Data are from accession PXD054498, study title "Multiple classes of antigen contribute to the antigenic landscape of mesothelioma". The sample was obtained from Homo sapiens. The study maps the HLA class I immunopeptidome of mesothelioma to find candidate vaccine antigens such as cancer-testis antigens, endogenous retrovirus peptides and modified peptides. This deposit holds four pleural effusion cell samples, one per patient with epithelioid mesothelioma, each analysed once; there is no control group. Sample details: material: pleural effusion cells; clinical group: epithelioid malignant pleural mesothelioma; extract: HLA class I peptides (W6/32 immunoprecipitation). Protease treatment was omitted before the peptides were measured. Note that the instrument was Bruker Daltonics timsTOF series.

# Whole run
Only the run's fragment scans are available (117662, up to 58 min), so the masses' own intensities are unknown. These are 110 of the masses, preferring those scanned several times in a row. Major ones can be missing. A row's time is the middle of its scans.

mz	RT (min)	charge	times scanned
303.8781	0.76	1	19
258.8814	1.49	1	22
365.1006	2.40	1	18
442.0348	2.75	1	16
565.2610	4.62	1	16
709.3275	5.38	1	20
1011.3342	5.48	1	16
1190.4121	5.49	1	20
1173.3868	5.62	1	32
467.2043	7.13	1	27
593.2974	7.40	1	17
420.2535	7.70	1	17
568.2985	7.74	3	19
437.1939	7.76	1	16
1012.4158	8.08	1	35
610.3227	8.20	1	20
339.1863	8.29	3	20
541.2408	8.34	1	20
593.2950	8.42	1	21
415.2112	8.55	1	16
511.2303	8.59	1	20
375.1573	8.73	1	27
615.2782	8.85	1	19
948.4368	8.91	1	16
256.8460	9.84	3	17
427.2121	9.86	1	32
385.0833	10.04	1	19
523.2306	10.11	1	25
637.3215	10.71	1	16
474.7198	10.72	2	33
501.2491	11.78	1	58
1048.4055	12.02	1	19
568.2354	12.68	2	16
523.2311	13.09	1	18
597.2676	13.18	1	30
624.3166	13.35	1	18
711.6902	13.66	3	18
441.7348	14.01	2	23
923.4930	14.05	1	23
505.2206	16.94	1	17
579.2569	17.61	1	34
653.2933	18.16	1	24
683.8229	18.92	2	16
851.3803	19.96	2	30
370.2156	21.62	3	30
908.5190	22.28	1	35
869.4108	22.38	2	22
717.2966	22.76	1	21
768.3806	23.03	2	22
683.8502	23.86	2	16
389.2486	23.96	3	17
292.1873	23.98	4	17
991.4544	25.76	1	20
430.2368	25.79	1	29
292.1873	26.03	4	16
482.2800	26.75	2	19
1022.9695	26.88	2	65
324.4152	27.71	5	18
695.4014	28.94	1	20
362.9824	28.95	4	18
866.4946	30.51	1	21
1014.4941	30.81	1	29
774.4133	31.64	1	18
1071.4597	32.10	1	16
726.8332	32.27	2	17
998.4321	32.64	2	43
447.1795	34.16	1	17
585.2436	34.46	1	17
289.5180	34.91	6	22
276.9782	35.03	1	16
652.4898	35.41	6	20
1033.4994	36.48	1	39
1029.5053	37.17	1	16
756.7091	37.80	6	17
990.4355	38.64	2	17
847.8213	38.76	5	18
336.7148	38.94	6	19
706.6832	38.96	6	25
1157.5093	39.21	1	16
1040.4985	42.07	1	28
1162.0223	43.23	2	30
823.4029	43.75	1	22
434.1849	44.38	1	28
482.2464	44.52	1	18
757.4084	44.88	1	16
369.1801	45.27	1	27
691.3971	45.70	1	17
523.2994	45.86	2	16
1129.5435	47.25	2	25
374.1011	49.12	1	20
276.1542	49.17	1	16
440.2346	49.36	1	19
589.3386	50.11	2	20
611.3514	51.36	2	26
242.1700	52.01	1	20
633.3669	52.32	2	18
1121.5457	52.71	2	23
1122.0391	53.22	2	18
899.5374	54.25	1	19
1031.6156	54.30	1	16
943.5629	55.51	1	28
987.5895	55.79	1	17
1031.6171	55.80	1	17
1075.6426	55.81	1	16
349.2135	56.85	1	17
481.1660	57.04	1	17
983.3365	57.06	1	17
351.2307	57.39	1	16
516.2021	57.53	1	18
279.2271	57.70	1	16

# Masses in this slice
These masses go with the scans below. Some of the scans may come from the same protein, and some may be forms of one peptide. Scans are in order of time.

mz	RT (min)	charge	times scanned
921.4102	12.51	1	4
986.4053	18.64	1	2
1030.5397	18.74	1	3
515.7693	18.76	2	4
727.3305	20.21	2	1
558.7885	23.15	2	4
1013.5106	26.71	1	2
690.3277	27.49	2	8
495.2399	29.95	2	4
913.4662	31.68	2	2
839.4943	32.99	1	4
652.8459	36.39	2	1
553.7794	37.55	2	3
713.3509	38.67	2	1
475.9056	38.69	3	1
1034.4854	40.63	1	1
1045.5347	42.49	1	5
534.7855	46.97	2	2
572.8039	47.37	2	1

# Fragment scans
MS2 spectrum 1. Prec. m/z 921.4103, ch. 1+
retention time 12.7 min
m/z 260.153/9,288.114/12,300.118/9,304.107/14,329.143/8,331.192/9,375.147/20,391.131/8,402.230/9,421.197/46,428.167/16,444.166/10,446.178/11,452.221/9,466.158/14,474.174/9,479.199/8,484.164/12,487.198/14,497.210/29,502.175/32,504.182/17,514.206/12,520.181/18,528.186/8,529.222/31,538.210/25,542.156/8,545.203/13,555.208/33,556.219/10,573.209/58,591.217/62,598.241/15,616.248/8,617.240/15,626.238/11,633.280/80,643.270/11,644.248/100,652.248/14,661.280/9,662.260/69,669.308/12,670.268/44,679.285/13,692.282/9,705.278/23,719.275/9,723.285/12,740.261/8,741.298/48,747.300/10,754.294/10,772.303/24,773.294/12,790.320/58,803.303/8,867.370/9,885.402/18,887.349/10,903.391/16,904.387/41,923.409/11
Call: SESSEAAQL
Probability correct: 99%
Protein: Wings apart-like protein homolog (WAPL, Q7Z5K2)
Assigned peaks: y2 at 260.153; internal SEA at 288.114; b3 at 304.107; y3 at 331.192; internal SSEA at 375.147; b4 at 391.131; y4 at 402.230; b5-H2O at 502.175; b5 at 520.181; b6-H2O at 573.209; b6 at 591.217; b7-H2O at 644.248; b7 at 662.260; b8-H2O at 772.303; b8-NH3 at 773.294; b8 at 790.320; prec-H2O at 903.391; prec-NH3 at 904.387
Probably co-isolated: SSDPDPAAY (1+), giving y4 at 421.197; y6 at 633.280; b7 at 670.268; b8 at 741.298

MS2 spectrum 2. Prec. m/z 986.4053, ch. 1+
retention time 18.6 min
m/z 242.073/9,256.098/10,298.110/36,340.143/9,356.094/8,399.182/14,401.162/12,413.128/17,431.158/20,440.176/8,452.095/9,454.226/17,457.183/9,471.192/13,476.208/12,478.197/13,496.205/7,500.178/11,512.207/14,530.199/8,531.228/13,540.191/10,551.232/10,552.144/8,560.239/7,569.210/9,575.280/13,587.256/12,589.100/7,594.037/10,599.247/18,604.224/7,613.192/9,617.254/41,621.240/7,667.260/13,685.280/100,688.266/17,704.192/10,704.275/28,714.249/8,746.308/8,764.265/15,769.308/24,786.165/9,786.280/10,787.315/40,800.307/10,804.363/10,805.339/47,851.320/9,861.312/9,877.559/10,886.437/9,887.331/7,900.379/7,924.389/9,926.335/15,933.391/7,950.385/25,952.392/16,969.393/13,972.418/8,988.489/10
Call: VSDPMSSTY
Probability correct: 99%
Protein: Calpastatin (CAST, P20810)
Assigned peaks: b4 at 399.182; internal SDPM at 431.158; y4 at 457.183; b5-H2O at 512.207; b6-H2O at 599.247; b6 at 617.254; y6-H2O at 667.260; y6 at 685.280; b7 at 704.275; b8-H2O at 787.315; y7 at 800.307; b8 at 805.339; y8 at 887.331; prec-NH3 at 969.393

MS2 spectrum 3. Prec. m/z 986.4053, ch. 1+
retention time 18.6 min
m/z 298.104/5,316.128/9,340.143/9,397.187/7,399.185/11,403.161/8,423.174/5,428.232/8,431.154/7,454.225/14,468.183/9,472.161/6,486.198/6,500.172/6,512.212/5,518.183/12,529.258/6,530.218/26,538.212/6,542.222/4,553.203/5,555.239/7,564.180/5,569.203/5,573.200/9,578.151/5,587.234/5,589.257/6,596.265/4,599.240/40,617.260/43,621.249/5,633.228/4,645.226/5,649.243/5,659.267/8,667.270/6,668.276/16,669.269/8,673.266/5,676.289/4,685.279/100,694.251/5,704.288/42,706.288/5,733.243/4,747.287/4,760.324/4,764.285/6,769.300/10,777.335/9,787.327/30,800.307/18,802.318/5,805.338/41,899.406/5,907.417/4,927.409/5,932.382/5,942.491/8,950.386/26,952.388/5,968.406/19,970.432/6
Same precursor as scan 2 and at about the same time. The peaks in common include scan 2's b4, b6, b7, b8, y6 and y7.
Call: VSDPMSSTY
Probability correct: 99%
Protein: Calpastatin (CAST, P20810)
Assigned peaks: internal PMS at 316.128; b4 at 399.185; internal PMSS at 403.161; internal SDPM at 431.154; b5-H2O at 512.212; b5 at 530.218; a6 at 589.257; b6-H2O at 599.240; b6 at 617.260; y6-H2O at 667.270; a7 at 676.289; y6 at 685.279; b7 at 704.288; a8 at 777.335; b8-H2O at 787.327; y7 at 800.307; b8 at 805.338; prec-H2O at 968.406

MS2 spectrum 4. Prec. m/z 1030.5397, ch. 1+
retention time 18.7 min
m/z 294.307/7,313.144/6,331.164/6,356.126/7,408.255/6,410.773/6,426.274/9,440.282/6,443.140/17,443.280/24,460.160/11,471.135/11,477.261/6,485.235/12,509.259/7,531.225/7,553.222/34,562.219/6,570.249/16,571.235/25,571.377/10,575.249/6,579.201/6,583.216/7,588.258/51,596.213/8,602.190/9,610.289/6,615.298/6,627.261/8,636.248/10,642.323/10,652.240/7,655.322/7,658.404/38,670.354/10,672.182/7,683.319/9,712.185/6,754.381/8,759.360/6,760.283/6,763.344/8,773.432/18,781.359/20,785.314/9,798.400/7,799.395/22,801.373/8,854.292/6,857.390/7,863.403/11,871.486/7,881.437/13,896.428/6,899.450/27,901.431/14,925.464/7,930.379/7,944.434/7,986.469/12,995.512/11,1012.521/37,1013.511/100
Call: QEDSKPITL
Probability correct: 99%
Protein: Nuclear factor 1 C-type (NFIC, P08651)
Assigned peaks: internal DSK-H2O at 313.144; internal DSK at 331.164; internal SKPI at 426.274; internal KPIT at 440.282; b4-NH3 at 443.140; y4 at 443.280; b4 at 460.160; b5-H2O at 570.249; b5-NH3 at 571.235; y5 at 571.377; b5 at 588.258; y6 at 658.404; y7 at 773.432; b7-NH3 at 781.359; b7 at 798.400; b8-H2O at 881.437; b8 at 899.450; prec-H2O at 1012.521; prec-NH3 at 1013.511

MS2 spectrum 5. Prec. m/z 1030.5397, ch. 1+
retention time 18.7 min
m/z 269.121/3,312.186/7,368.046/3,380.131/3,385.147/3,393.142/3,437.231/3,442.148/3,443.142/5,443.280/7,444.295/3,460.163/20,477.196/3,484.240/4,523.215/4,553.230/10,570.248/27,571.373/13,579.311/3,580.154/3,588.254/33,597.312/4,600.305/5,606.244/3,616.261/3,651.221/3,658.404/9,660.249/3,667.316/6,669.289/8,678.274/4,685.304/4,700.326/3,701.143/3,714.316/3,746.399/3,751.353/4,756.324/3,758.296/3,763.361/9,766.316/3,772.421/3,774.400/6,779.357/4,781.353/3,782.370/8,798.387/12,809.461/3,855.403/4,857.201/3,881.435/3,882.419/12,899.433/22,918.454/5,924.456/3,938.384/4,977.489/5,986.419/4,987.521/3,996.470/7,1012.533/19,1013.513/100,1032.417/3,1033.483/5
The same precursor as scan 4 and at about the same time. Recurring here: scan 4's b4, b5, b7, b8, y4, y5 and y6.
Call: QEDSKPITL
Probability correct: 99%
Protein: Nuclear factor 1 C-type (NFIC, P08651)
Assigned peaks: internal PIT at 312.186; b4-H2O at 442.148; y4 at 443.280; b4 at 460.163; b5-H2O at 570.248; y5 at 571.373; b5 at 588.254; y6 at 658.404; b6 at 685.304; b7 at 798.387; b8 at 899.433

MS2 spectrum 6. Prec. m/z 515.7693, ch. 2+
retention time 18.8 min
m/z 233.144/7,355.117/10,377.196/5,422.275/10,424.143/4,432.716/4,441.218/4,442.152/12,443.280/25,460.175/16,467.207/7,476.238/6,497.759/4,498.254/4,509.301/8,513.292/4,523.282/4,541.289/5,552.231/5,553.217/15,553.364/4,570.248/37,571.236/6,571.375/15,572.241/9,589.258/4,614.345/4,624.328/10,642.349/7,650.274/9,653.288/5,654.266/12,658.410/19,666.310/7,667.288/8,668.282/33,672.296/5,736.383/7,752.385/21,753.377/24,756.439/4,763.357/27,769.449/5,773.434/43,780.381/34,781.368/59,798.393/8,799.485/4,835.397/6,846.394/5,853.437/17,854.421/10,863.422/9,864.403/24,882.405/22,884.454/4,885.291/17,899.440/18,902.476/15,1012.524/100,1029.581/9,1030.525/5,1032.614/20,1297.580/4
The same neutral mass as scan 4, in a different charge state and at about the same time. The peaks in common include scan 4's b7, b8, y4, y5, y6 and y7.
Call: QEDSKPITL
Probability correct: 99%
Protein: Nuclear factor 1 C-type (NFIC, P08651)
Assigned peaks: y2 at 233.144; b3-H2O at 355.117; b8-H2O^2+ at 441.218; b4-H2O at 442.152; y4 at 443.280; y5-H2O at 553.364; b5-H2O at 570.248; b5-NH3 at 571.236; y5 at 571.375; y6 at 658.410; b6-H2O at 667.288; b6-NH3 at 668.282; y7 at 773.434; b7-H2O at 780.381; b7-NH3 at 781.368; b7 at 798.393; b8-NH3 at 882.405; y8-H2O at 884.454; b8 at 899.440; y8 at 902.476; prec at 1030.525

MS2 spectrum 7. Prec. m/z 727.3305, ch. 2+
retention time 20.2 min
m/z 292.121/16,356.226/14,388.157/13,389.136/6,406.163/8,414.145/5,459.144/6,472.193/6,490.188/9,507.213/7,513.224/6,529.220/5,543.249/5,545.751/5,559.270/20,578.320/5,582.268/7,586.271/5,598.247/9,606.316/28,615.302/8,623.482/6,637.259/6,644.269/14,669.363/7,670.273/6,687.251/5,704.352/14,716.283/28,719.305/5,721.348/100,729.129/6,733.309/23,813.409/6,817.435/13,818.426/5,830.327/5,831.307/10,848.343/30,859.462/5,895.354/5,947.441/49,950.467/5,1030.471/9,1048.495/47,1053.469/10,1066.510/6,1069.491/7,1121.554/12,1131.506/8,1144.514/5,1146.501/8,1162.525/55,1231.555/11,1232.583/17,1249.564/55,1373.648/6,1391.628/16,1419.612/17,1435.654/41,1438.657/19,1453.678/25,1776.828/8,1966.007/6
Call: KVQSYDPETNSW
Probability correct: 99%
Protein: Kelch-like protein 24 (KLHL24, Q6TFL4)
Assigned peaks: y2 at 292.121; b3 at 356.226; y3-H2O at 388.157; y3-NH3 at 389.136; y3 at 406.163; y4-NH3 at 490.188; y4 at 507.213; internal PETNS at 529.220; a5 at 578.320; b5 at 606.316; y6-NH3 at 716.283; b6 at 721.348; y6 at 733.309; y7-H2O at 830.327; y7-NH3 at 831.307; y7 at 848.343; b8 at 947.441; b9-H2O at 1030.471; b9 at 1048.495; b10-H2O at 1144.514; b10 at 1162.525; b11-H2O at 1231.555; b11 at 1249.564

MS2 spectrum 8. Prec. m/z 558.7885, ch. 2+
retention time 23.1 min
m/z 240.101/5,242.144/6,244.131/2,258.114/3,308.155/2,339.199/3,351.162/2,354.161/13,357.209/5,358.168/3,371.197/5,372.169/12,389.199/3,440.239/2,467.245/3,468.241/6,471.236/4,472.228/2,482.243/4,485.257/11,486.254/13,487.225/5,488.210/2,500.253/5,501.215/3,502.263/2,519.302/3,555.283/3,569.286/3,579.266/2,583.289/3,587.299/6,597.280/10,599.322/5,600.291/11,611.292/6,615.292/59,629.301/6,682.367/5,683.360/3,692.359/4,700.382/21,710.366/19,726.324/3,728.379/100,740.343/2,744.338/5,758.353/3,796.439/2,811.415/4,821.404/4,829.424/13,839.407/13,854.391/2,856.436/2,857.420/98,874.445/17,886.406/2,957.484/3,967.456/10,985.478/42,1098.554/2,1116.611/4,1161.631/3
Call: KEVEELEQL
Probability correct: 90%
Close rivals: EMKELPEQL, 5%
Assigned peaks (top candidate): y2-H2O at 242.144; b5^2+ at 308.155; b3-H2O at 339.199; b3 at 357.209; y3-H2O at 371.197; y3-NH3 at 372.169; y3 at 389.199; b4-H2O at 468.241; internal VEEL at 471.236; y4-NH3 at 485.257; b4 at 486.254; internal EELE at 501.215; a5 at 587.299; b5-H2O at 597.280; b5 at 615.292; a6 at 700.382; b6-H2O at 710.366; b6 at 728.379; a7 at 829.424; b7-H2O at 839.407; b7 at 857.420; a8 at 957.484; b8-H2O at 967.456; b8 at 985.478

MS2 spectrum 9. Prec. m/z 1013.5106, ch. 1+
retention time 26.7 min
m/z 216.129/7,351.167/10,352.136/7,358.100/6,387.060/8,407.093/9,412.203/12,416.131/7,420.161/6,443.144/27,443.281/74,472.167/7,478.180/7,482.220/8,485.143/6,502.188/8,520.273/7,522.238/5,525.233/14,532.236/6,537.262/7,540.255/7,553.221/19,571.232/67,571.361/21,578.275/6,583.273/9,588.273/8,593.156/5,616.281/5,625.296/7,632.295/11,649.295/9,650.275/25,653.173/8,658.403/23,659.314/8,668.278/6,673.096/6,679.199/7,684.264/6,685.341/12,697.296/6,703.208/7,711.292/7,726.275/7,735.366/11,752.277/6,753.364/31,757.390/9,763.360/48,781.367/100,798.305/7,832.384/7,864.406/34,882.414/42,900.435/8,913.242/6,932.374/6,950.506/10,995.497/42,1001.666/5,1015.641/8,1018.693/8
Compared with scan 6, this peptide measures about 17.02 Da lighter. The peaks in common include scan 6's y4, y5 and y6. Moved by the same mass: that scan's b7 to 781.367, b8 to 882.414.
Call: (-17.03)-QEDSKPITL
Probability correct: 99%
Protein: Nuclear factor 1 C-type (NFIC, P08651)
Assigned peaks: internal SK at 216.129; b4 at 443.144; y4 at 443.281; b5-H2O at 553.221; b5 at 571.232; y5 at 571.361; b6-H2O at 650.275; y6 at 658.403; b6 at 668.278; a7 at 753.364; b7-H2O at 763.360; b7 at 781.367; b8-H2O at 864.406; b8 at 882.414; prec-H2O at 995.497

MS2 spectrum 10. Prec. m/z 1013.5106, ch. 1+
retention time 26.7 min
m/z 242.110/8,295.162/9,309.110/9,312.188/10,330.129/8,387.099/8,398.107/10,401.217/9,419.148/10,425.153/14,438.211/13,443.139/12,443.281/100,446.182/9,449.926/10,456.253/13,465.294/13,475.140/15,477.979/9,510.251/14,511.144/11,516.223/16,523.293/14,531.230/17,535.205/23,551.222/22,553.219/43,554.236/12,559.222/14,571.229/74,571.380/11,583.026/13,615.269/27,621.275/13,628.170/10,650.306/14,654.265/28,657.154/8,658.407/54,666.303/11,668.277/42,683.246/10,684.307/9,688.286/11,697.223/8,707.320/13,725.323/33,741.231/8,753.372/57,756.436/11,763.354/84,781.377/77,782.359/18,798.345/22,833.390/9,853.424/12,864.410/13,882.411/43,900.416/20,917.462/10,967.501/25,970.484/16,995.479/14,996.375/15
Same precursor as scan 9 and at about the same time. Shared peaks include that scan's b4, b5, b6, b7, b8, y4 and y6.
Call: (-17.03)-QEDSKPITL
Probability correct: 99%
Protein: Nuclear factor 1 C-type (NFIC, P08651)
Assigned peaks: internal PIT at 312.188; b4 at 443.139; y4 at 443.281; b5-H2O at 553.219; b5 at 571.229; y5 at 571.380; y6 at 658.407; b6 at 668.277; a7 at 753.372; b7-H2O at 763.354; b7 at 781.377; b8-H2O at 864.410; b8 at 882.411; prec-H2O at 995.479

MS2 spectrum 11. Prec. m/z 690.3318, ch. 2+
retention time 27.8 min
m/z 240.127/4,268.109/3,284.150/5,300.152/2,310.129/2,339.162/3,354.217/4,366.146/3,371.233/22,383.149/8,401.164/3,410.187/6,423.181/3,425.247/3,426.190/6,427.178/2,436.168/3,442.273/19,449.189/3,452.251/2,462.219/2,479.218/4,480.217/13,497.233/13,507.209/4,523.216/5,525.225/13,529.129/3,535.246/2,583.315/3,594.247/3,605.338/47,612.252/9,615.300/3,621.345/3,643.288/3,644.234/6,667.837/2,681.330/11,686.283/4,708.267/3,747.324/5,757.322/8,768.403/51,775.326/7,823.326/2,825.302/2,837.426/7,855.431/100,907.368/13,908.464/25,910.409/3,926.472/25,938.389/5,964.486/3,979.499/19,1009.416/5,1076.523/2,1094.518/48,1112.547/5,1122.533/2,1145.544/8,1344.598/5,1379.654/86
Call: unidentified

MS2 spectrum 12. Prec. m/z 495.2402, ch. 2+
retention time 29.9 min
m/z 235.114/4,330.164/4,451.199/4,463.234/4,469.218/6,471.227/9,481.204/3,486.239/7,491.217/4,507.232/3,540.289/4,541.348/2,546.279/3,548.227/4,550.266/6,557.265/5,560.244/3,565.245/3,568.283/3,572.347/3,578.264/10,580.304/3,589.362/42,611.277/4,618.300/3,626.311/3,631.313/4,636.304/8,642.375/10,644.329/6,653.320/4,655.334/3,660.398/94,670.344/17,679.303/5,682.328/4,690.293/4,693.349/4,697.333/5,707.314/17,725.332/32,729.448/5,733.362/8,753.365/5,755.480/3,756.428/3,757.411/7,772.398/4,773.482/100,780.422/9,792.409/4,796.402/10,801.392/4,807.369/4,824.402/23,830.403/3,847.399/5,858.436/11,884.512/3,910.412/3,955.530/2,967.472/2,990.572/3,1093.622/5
Call: AANPHSFVF
Probability correct: 99%
Protein: Suppressor of SWI4 1 homolog (PPAN, Q9NQ55)
Assigned peaks: internal PHSF at 469.218; internal HSFV at 471.227; prec-H2O^2+ at 486.239; a6 at 550.266; b6-H2O at 560.244; internal PHSFV at 568.283; b6 at 578.264; y5-H2O at 618.300; y5 at 636.304; a7 at 697.333; b7-H2O at 707.314; b7 at 725.332; y6 at 733.362; a8 at 796.402; b8-NH3 at 807.369; b8 at 824.402; y7 at 847.399

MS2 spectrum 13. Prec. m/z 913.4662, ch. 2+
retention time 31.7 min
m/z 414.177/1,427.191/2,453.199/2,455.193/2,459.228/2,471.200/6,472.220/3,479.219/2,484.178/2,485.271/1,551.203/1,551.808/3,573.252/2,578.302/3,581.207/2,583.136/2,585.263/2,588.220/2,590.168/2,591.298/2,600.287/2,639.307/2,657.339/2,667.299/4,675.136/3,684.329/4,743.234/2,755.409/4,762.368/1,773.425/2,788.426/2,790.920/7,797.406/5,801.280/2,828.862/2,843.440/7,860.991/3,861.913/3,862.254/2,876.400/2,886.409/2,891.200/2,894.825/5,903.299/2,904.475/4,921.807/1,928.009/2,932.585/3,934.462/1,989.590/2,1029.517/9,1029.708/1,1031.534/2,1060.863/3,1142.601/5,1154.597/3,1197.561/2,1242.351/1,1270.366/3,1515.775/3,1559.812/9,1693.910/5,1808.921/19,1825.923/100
Call: no confident match

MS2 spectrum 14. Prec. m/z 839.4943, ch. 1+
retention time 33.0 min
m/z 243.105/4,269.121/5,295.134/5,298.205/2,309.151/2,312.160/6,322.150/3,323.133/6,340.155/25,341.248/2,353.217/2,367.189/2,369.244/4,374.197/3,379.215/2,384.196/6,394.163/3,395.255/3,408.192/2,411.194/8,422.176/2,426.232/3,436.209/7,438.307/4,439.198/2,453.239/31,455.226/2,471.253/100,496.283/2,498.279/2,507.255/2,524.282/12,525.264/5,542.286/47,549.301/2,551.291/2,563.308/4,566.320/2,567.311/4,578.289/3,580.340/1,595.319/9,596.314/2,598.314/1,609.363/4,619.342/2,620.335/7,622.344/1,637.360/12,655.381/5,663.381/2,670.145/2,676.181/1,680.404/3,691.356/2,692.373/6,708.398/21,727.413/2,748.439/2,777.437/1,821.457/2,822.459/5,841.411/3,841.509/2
Call: IAIAPNGAL
Probability correct: 99%
Protein: Cyclic AMP-dependent transcription factor ATF-1 (ATF1, P18846)
Assigned peaks: internal NGA at 243.105; internal PNG at 269.121; b3 at 298.205; internal APNG at 340.155; a4 at 341.248; internal AIAP at 353.217; b4 at 369.244; y4 at 374.197; y5 at 471.253; y6-NH3 at 525.264; y6 at 542.286; b6-NH3 at 563.308; b6 at 580.340; a7 at 609.363; b7-H2O at 619.342; b7-NH3 at 620.335; b7 at 637.360; y7 at 655.381; a8 at 680.404; b8-NH3 at 691.356; b8 at 708.398; prec-NH3 at 822.459

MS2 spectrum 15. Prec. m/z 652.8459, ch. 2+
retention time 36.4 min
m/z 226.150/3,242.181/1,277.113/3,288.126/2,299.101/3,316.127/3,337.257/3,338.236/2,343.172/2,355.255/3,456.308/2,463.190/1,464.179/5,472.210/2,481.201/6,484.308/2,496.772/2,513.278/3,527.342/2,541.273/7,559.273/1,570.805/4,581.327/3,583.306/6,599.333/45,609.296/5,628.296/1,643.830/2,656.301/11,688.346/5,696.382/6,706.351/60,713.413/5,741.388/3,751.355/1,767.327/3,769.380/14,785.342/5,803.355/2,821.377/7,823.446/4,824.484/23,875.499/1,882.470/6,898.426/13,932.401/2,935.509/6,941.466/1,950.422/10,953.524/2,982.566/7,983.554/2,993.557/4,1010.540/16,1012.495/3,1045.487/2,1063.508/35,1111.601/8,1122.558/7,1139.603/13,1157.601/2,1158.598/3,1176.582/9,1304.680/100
Call: KILEDPKWEF
Probability correct: 99%
Protein: Proto-oncogene tyrosine-protein kinase receptor Ret (RET, P07949)
Assigned peaks: internal PK at 226.150; b2 at 242.181; y2-H2O at 277.113; internal WE-CO at 288.126; internal WE at 316.127; b3-H2O at 337.257; b3-NH3 at 338.236; a4 at 456.308; y3-H2O at 463.190; y3 at 481.201; b4 at 484.308; b8-H2O^2+ at 496.772; internal PKWE at 541.273; b5-H2O at 581.327; b5 at 599.333; y4 at 609.296; prec-H2O^2+ at 643.830; y5-H2O at 688.346; b6 at 696.382; y5 at 706.351; y6-H2O at 803.355; y6 at 821.377; b7 at 824.484; y7-H2O at 932.401; y7 at 950.422; a8 at 982.566; a8 13C at 983.554; b8-NH3 at 993.557; b8 at 1010.540; y8-H2O at 1045.487; y8 at 1063.508; a9 at 1111.601; b9-NH3 at 1122.558; b9 at 1139.603; y9-H2O at 1158.598; y9 at 1176.582; prec at 1304.680

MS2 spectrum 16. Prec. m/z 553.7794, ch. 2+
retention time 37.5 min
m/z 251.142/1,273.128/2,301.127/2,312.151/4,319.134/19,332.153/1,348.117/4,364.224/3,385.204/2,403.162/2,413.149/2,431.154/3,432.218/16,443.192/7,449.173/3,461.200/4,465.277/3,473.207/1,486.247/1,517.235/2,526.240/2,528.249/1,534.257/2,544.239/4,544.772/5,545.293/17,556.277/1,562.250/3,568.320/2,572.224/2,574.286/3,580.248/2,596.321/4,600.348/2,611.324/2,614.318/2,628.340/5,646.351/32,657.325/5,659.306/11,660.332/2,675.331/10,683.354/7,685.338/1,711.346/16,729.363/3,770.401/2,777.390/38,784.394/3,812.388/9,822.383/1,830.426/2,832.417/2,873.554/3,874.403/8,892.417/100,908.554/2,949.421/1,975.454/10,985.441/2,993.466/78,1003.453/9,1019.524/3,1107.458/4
Call: LTDMTLLHY
Probability correct: 99%
Protein: CAP-Gly domain-containing linker protein 3 (CLIP3, Q96DZ5) (or a close relative)
Assigned peaks: y2-H2O at 301.127; b3-H2O at 312.151; y2 at 319.134; internal TDM at 348.117; y3 at 432.218; b4-H2O at 443.192; internal TDMT at 449.173; b4 at 461.200; internal TLLH at 465.277; a5 at 534.257; b5-H2O at 544.239; prec-H2O^2+ at 544.772; y4 at 545.293; b5 at 562.250; y5-H2O at 628.340; y5 at 646.351; b6-H2O at 657.325; b6 at 675.331; b7-H2O at 770.401; y6 at 777.390; y7-H2O at 874.403; y7 at 892.417; y8-H2O at 975.454; y8 at 993.466

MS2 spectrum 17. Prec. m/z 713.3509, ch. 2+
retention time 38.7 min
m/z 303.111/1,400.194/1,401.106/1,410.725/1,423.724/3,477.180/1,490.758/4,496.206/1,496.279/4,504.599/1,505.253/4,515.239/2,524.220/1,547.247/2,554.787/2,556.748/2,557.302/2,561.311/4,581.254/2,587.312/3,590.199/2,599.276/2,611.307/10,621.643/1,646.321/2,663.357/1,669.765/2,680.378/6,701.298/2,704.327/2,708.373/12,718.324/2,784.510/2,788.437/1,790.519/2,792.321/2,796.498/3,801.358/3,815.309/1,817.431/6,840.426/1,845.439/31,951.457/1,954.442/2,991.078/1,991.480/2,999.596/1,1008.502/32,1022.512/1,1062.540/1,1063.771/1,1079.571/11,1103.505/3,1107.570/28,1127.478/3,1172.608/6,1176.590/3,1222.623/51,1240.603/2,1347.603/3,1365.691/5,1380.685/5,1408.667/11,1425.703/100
Call: RLYQFHYVNW
Probability correct: 99%
Protein: Tyrosine-protein phosphatase non-receptor type 12 (PTPN12, Q05209)
Assigned peaks: y3-H2O at 400.194; b4 at 561.311; y4 at 581.254; b9^2+ at 611.307; a5 at 680.378; y5-NH3 at 701.298; b5 at 708.373; y5 at 718.324; a6 at 817.431; b6 at 845.439; b7-NH3 at 991.480; b7 at 1008.502; a8 at 1079.571; b8 at 1107.570; prec at 1425.703

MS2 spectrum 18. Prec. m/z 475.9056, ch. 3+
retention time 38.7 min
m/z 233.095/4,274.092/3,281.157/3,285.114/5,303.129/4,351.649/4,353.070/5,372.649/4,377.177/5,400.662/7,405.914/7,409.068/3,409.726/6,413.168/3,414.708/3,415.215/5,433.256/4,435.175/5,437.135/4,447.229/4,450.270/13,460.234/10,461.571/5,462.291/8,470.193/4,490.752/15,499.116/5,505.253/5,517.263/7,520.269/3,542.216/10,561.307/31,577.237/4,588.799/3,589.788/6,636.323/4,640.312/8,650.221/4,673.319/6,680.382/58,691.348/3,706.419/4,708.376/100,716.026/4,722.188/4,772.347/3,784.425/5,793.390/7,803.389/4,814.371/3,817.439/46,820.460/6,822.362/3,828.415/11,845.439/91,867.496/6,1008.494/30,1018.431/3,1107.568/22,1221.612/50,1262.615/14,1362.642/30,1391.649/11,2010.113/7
The same neutral mass as scan 17, at another charge and at about the same time. Shared peaks include scan 17's b4, b5, b6, b7 and b8.
Call: RLYQFHYVNW
Probability correct: 99%
Protein: Tyrosine-protein phosphatase non-receptor type 12 (PTPN12, Q05209)
Assigned peaks: b4^2+ at 281.157; internal YVN at 377.177; b6-NH3^2+ at 414.708; b3 at 433.256; b4 at 561.307; a5 at 680.382; b5-NH3 at 691.348; b5 at 708.376; a6 at 817.439; b6-NH3 at 828.415; b6 at 845.439; b7 at 1008.494; b8 at 1107.568; b9 at 1221.612

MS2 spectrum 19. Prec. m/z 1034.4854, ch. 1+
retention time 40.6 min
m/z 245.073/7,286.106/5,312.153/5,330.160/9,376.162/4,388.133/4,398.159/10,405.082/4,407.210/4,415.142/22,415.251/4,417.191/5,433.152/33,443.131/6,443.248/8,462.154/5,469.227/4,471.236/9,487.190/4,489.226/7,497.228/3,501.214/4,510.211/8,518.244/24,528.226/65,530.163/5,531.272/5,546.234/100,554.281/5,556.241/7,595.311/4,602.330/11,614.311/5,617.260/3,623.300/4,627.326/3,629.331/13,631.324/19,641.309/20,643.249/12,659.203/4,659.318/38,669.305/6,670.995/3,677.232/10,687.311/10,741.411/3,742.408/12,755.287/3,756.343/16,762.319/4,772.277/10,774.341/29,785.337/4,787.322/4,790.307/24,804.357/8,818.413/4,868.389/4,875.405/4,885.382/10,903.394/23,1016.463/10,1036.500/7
Call: SESELIDEL
Probability correct: 99%
Protein: Calpastatin (CAST, P20810)
Assigned peaks: internal DE at 245.073; internal SEL-H2O at 312.153; internal SEL at 330.160; y3 at 376.162; b4-H2O at 415.142; b4 at 433.152; internal SELI at 443.248; y4-H2O at 471.236; a5 at 518.244; b5-H2O at 528.226; b5 at 546.234; y5 at 602.330; a6 at 631.324; b6-H2O at 641.309; b6 at 659.318; b7-H2O at 756.343; b7 at 774.341; y7 at 818.413; b8-H2O at 885.382; b8 at 903.394; prec-H2O at 1016.463

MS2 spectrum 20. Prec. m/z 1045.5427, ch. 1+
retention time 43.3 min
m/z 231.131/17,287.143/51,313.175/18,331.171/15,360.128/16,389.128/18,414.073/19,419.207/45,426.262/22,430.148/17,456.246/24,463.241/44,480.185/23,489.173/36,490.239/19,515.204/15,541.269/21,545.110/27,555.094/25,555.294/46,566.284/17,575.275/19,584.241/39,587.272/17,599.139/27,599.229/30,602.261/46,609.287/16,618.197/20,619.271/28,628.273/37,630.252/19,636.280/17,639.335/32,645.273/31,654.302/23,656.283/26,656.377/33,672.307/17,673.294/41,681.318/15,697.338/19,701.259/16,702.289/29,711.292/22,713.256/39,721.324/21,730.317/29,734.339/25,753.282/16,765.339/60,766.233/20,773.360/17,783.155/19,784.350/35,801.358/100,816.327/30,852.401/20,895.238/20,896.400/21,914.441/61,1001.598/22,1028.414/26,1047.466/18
Call: TEEELQAIL
Probability correct: 99%
Protein: Suppressor of SWI4 1 homolog (PPAN, Q9NQ55)
Assigned peaks: b3 at 360.128; y4-H2O at 426.262; b4 at 489.173; b5-H2O at 584.241; b5 at 602.261; b6 at 730.317; a7 at 773.360; b7-NH3 at 784.350; b7 at 801.358; b8-H2O at 896.400; b8 at 914.441

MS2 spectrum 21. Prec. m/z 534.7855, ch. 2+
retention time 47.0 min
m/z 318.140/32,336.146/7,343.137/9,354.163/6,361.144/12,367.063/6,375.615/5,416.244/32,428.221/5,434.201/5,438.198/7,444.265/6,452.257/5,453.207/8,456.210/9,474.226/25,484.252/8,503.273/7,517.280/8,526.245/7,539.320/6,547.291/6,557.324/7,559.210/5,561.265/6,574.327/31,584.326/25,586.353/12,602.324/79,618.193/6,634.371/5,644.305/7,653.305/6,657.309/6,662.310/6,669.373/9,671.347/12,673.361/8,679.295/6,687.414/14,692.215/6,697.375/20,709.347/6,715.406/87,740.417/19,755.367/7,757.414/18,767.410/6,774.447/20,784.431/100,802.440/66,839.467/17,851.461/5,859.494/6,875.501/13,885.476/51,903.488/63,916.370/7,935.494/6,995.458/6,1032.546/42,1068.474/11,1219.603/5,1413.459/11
Call: KISSWLSTF
Probability correct: 99%
Protein: Molybdenum cofactor sulfurase (MOCOS, Q96EN8)
Assigned peaks: internal SSW-H2O at 343.137; y3 at 354.163; internal SSW at 361.144; b4 at 416.244; internal ISSW at 474.226; a5 at 574.327; b5 at 602.324; a6 at 687.414; b6 at 715.406; a7 at 774.447; b7-H2O at 784.431; b7 at 802.440; a8 at 875.501; b8-H2O at 885.476; b8 at 903.488

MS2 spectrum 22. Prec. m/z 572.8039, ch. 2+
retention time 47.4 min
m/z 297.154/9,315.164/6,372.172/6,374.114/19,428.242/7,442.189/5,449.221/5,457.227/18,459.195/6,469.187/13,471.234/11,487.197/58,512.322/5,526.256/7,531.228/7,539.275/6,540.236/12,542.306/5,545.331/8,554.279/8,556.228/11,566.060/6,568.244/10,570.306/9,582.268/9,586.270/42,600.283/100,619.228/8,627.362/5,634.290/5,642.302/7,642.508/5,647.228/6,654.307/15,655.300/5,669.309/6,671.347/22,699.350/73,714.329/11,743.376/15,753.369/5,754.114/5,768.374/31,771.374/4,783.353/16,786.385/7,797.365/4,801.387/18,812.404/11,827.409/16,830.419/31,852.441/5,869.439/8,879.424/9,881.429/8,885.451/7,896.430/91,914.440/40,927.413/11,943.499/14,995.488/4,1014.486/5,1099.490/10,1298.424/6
Call: IEEDIVQSVL
Probability correct: 99%
Protein: Wings apart-like protein homolog (WAPL, Q7Z5K2)
Assigned peaks: internal VQS-H2O at 297.154; internal VQS at 315.164; b3 at 372.172; internal EED at 374.114; y4-H2O at 428.242; internal EDIV at 457.227; b4-H2O at 469.187; b4 at 487.197; y5 at 545.331; b5-H2O at 582.268; b5 at 600.283; a6 at 671.347; b6 at 699.350; b7 at 827.409; y8-NH3 at 885.451; b8-H2O at 896.430; b8 at 914.440; b9-H2O at 995.488; y9-NH3 at 1014.486

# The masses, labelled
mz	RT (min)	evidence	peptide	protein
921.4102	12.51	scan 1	SESSEAAQL	WAPL
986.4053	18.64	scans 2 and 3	VSDPMSSTY	CAST
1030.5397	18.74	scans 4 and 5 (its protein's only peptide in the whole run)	QEDSKPITL	NFIC (rests on one peptide)
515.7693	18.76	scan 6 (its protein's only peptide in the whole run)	QEDSKPITL	NFIC (rests on one peptide)
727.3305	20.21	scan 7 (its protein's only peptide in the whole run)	KVQSYDPETNSW	KLHL24 (rests on one peptide)
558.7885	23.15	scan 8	KEVEELEQL	-
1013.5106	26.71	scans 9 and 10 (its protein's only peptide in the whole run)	(-17.03)-QEDSKPITL	NFIC (rests on one peptide)
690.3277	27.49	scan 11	unlabelled	-
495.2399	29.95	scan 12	AANPHSFVF	PPAN
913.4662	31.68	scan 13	unlabelled	-
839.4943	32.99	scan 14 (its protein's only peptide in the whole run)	IAIAPNGAL	ATF1 (rests on one peptide)
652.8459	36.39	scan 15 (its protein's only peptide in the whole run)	KILEDPKWEF	RET (rests on one peptide)
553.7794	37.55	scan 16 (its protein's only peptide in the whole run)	LTDMTLLHY	CLIP3 (or a close relative) (rests on one peptide)
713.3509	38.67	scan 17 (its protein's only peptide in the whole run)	RLYQFHYVNW	PTPN12 (rests on one peptide)
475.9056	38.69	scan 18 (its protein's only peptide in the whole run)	RLYQFHYVNW	PTPN12 (rests on one peptide)
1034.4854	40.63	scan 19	SESELIDEL	CAST
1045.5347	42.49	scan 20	TEEELQAIL	PPAN
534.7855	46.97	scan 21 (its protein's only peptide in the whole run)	KISSWLSTF	MOCOS (rests on one peptide)
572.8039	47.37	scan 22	IEEDIVQSVL	WAPL

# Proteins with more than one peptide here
- Scans 1 and 22: 2 peptides of Wings apart-like protein homolog (WAPL, Q7Z5K2). These scans cover residues 98-106 and 279-288 of its 1190 residues.
- Scans 2, 3 and 19: 2 peptides of Calpastatin (CAST, P20810). These scans cover residues 182-190 and 364-372 of its 708 residues.
- Scans 12 and 20: 2 peptides of Suppressor of SWI4 1 homolog (PPAN, Q9NQ55). These scans cover residues 26-34 and 304-312 of its 473 residues.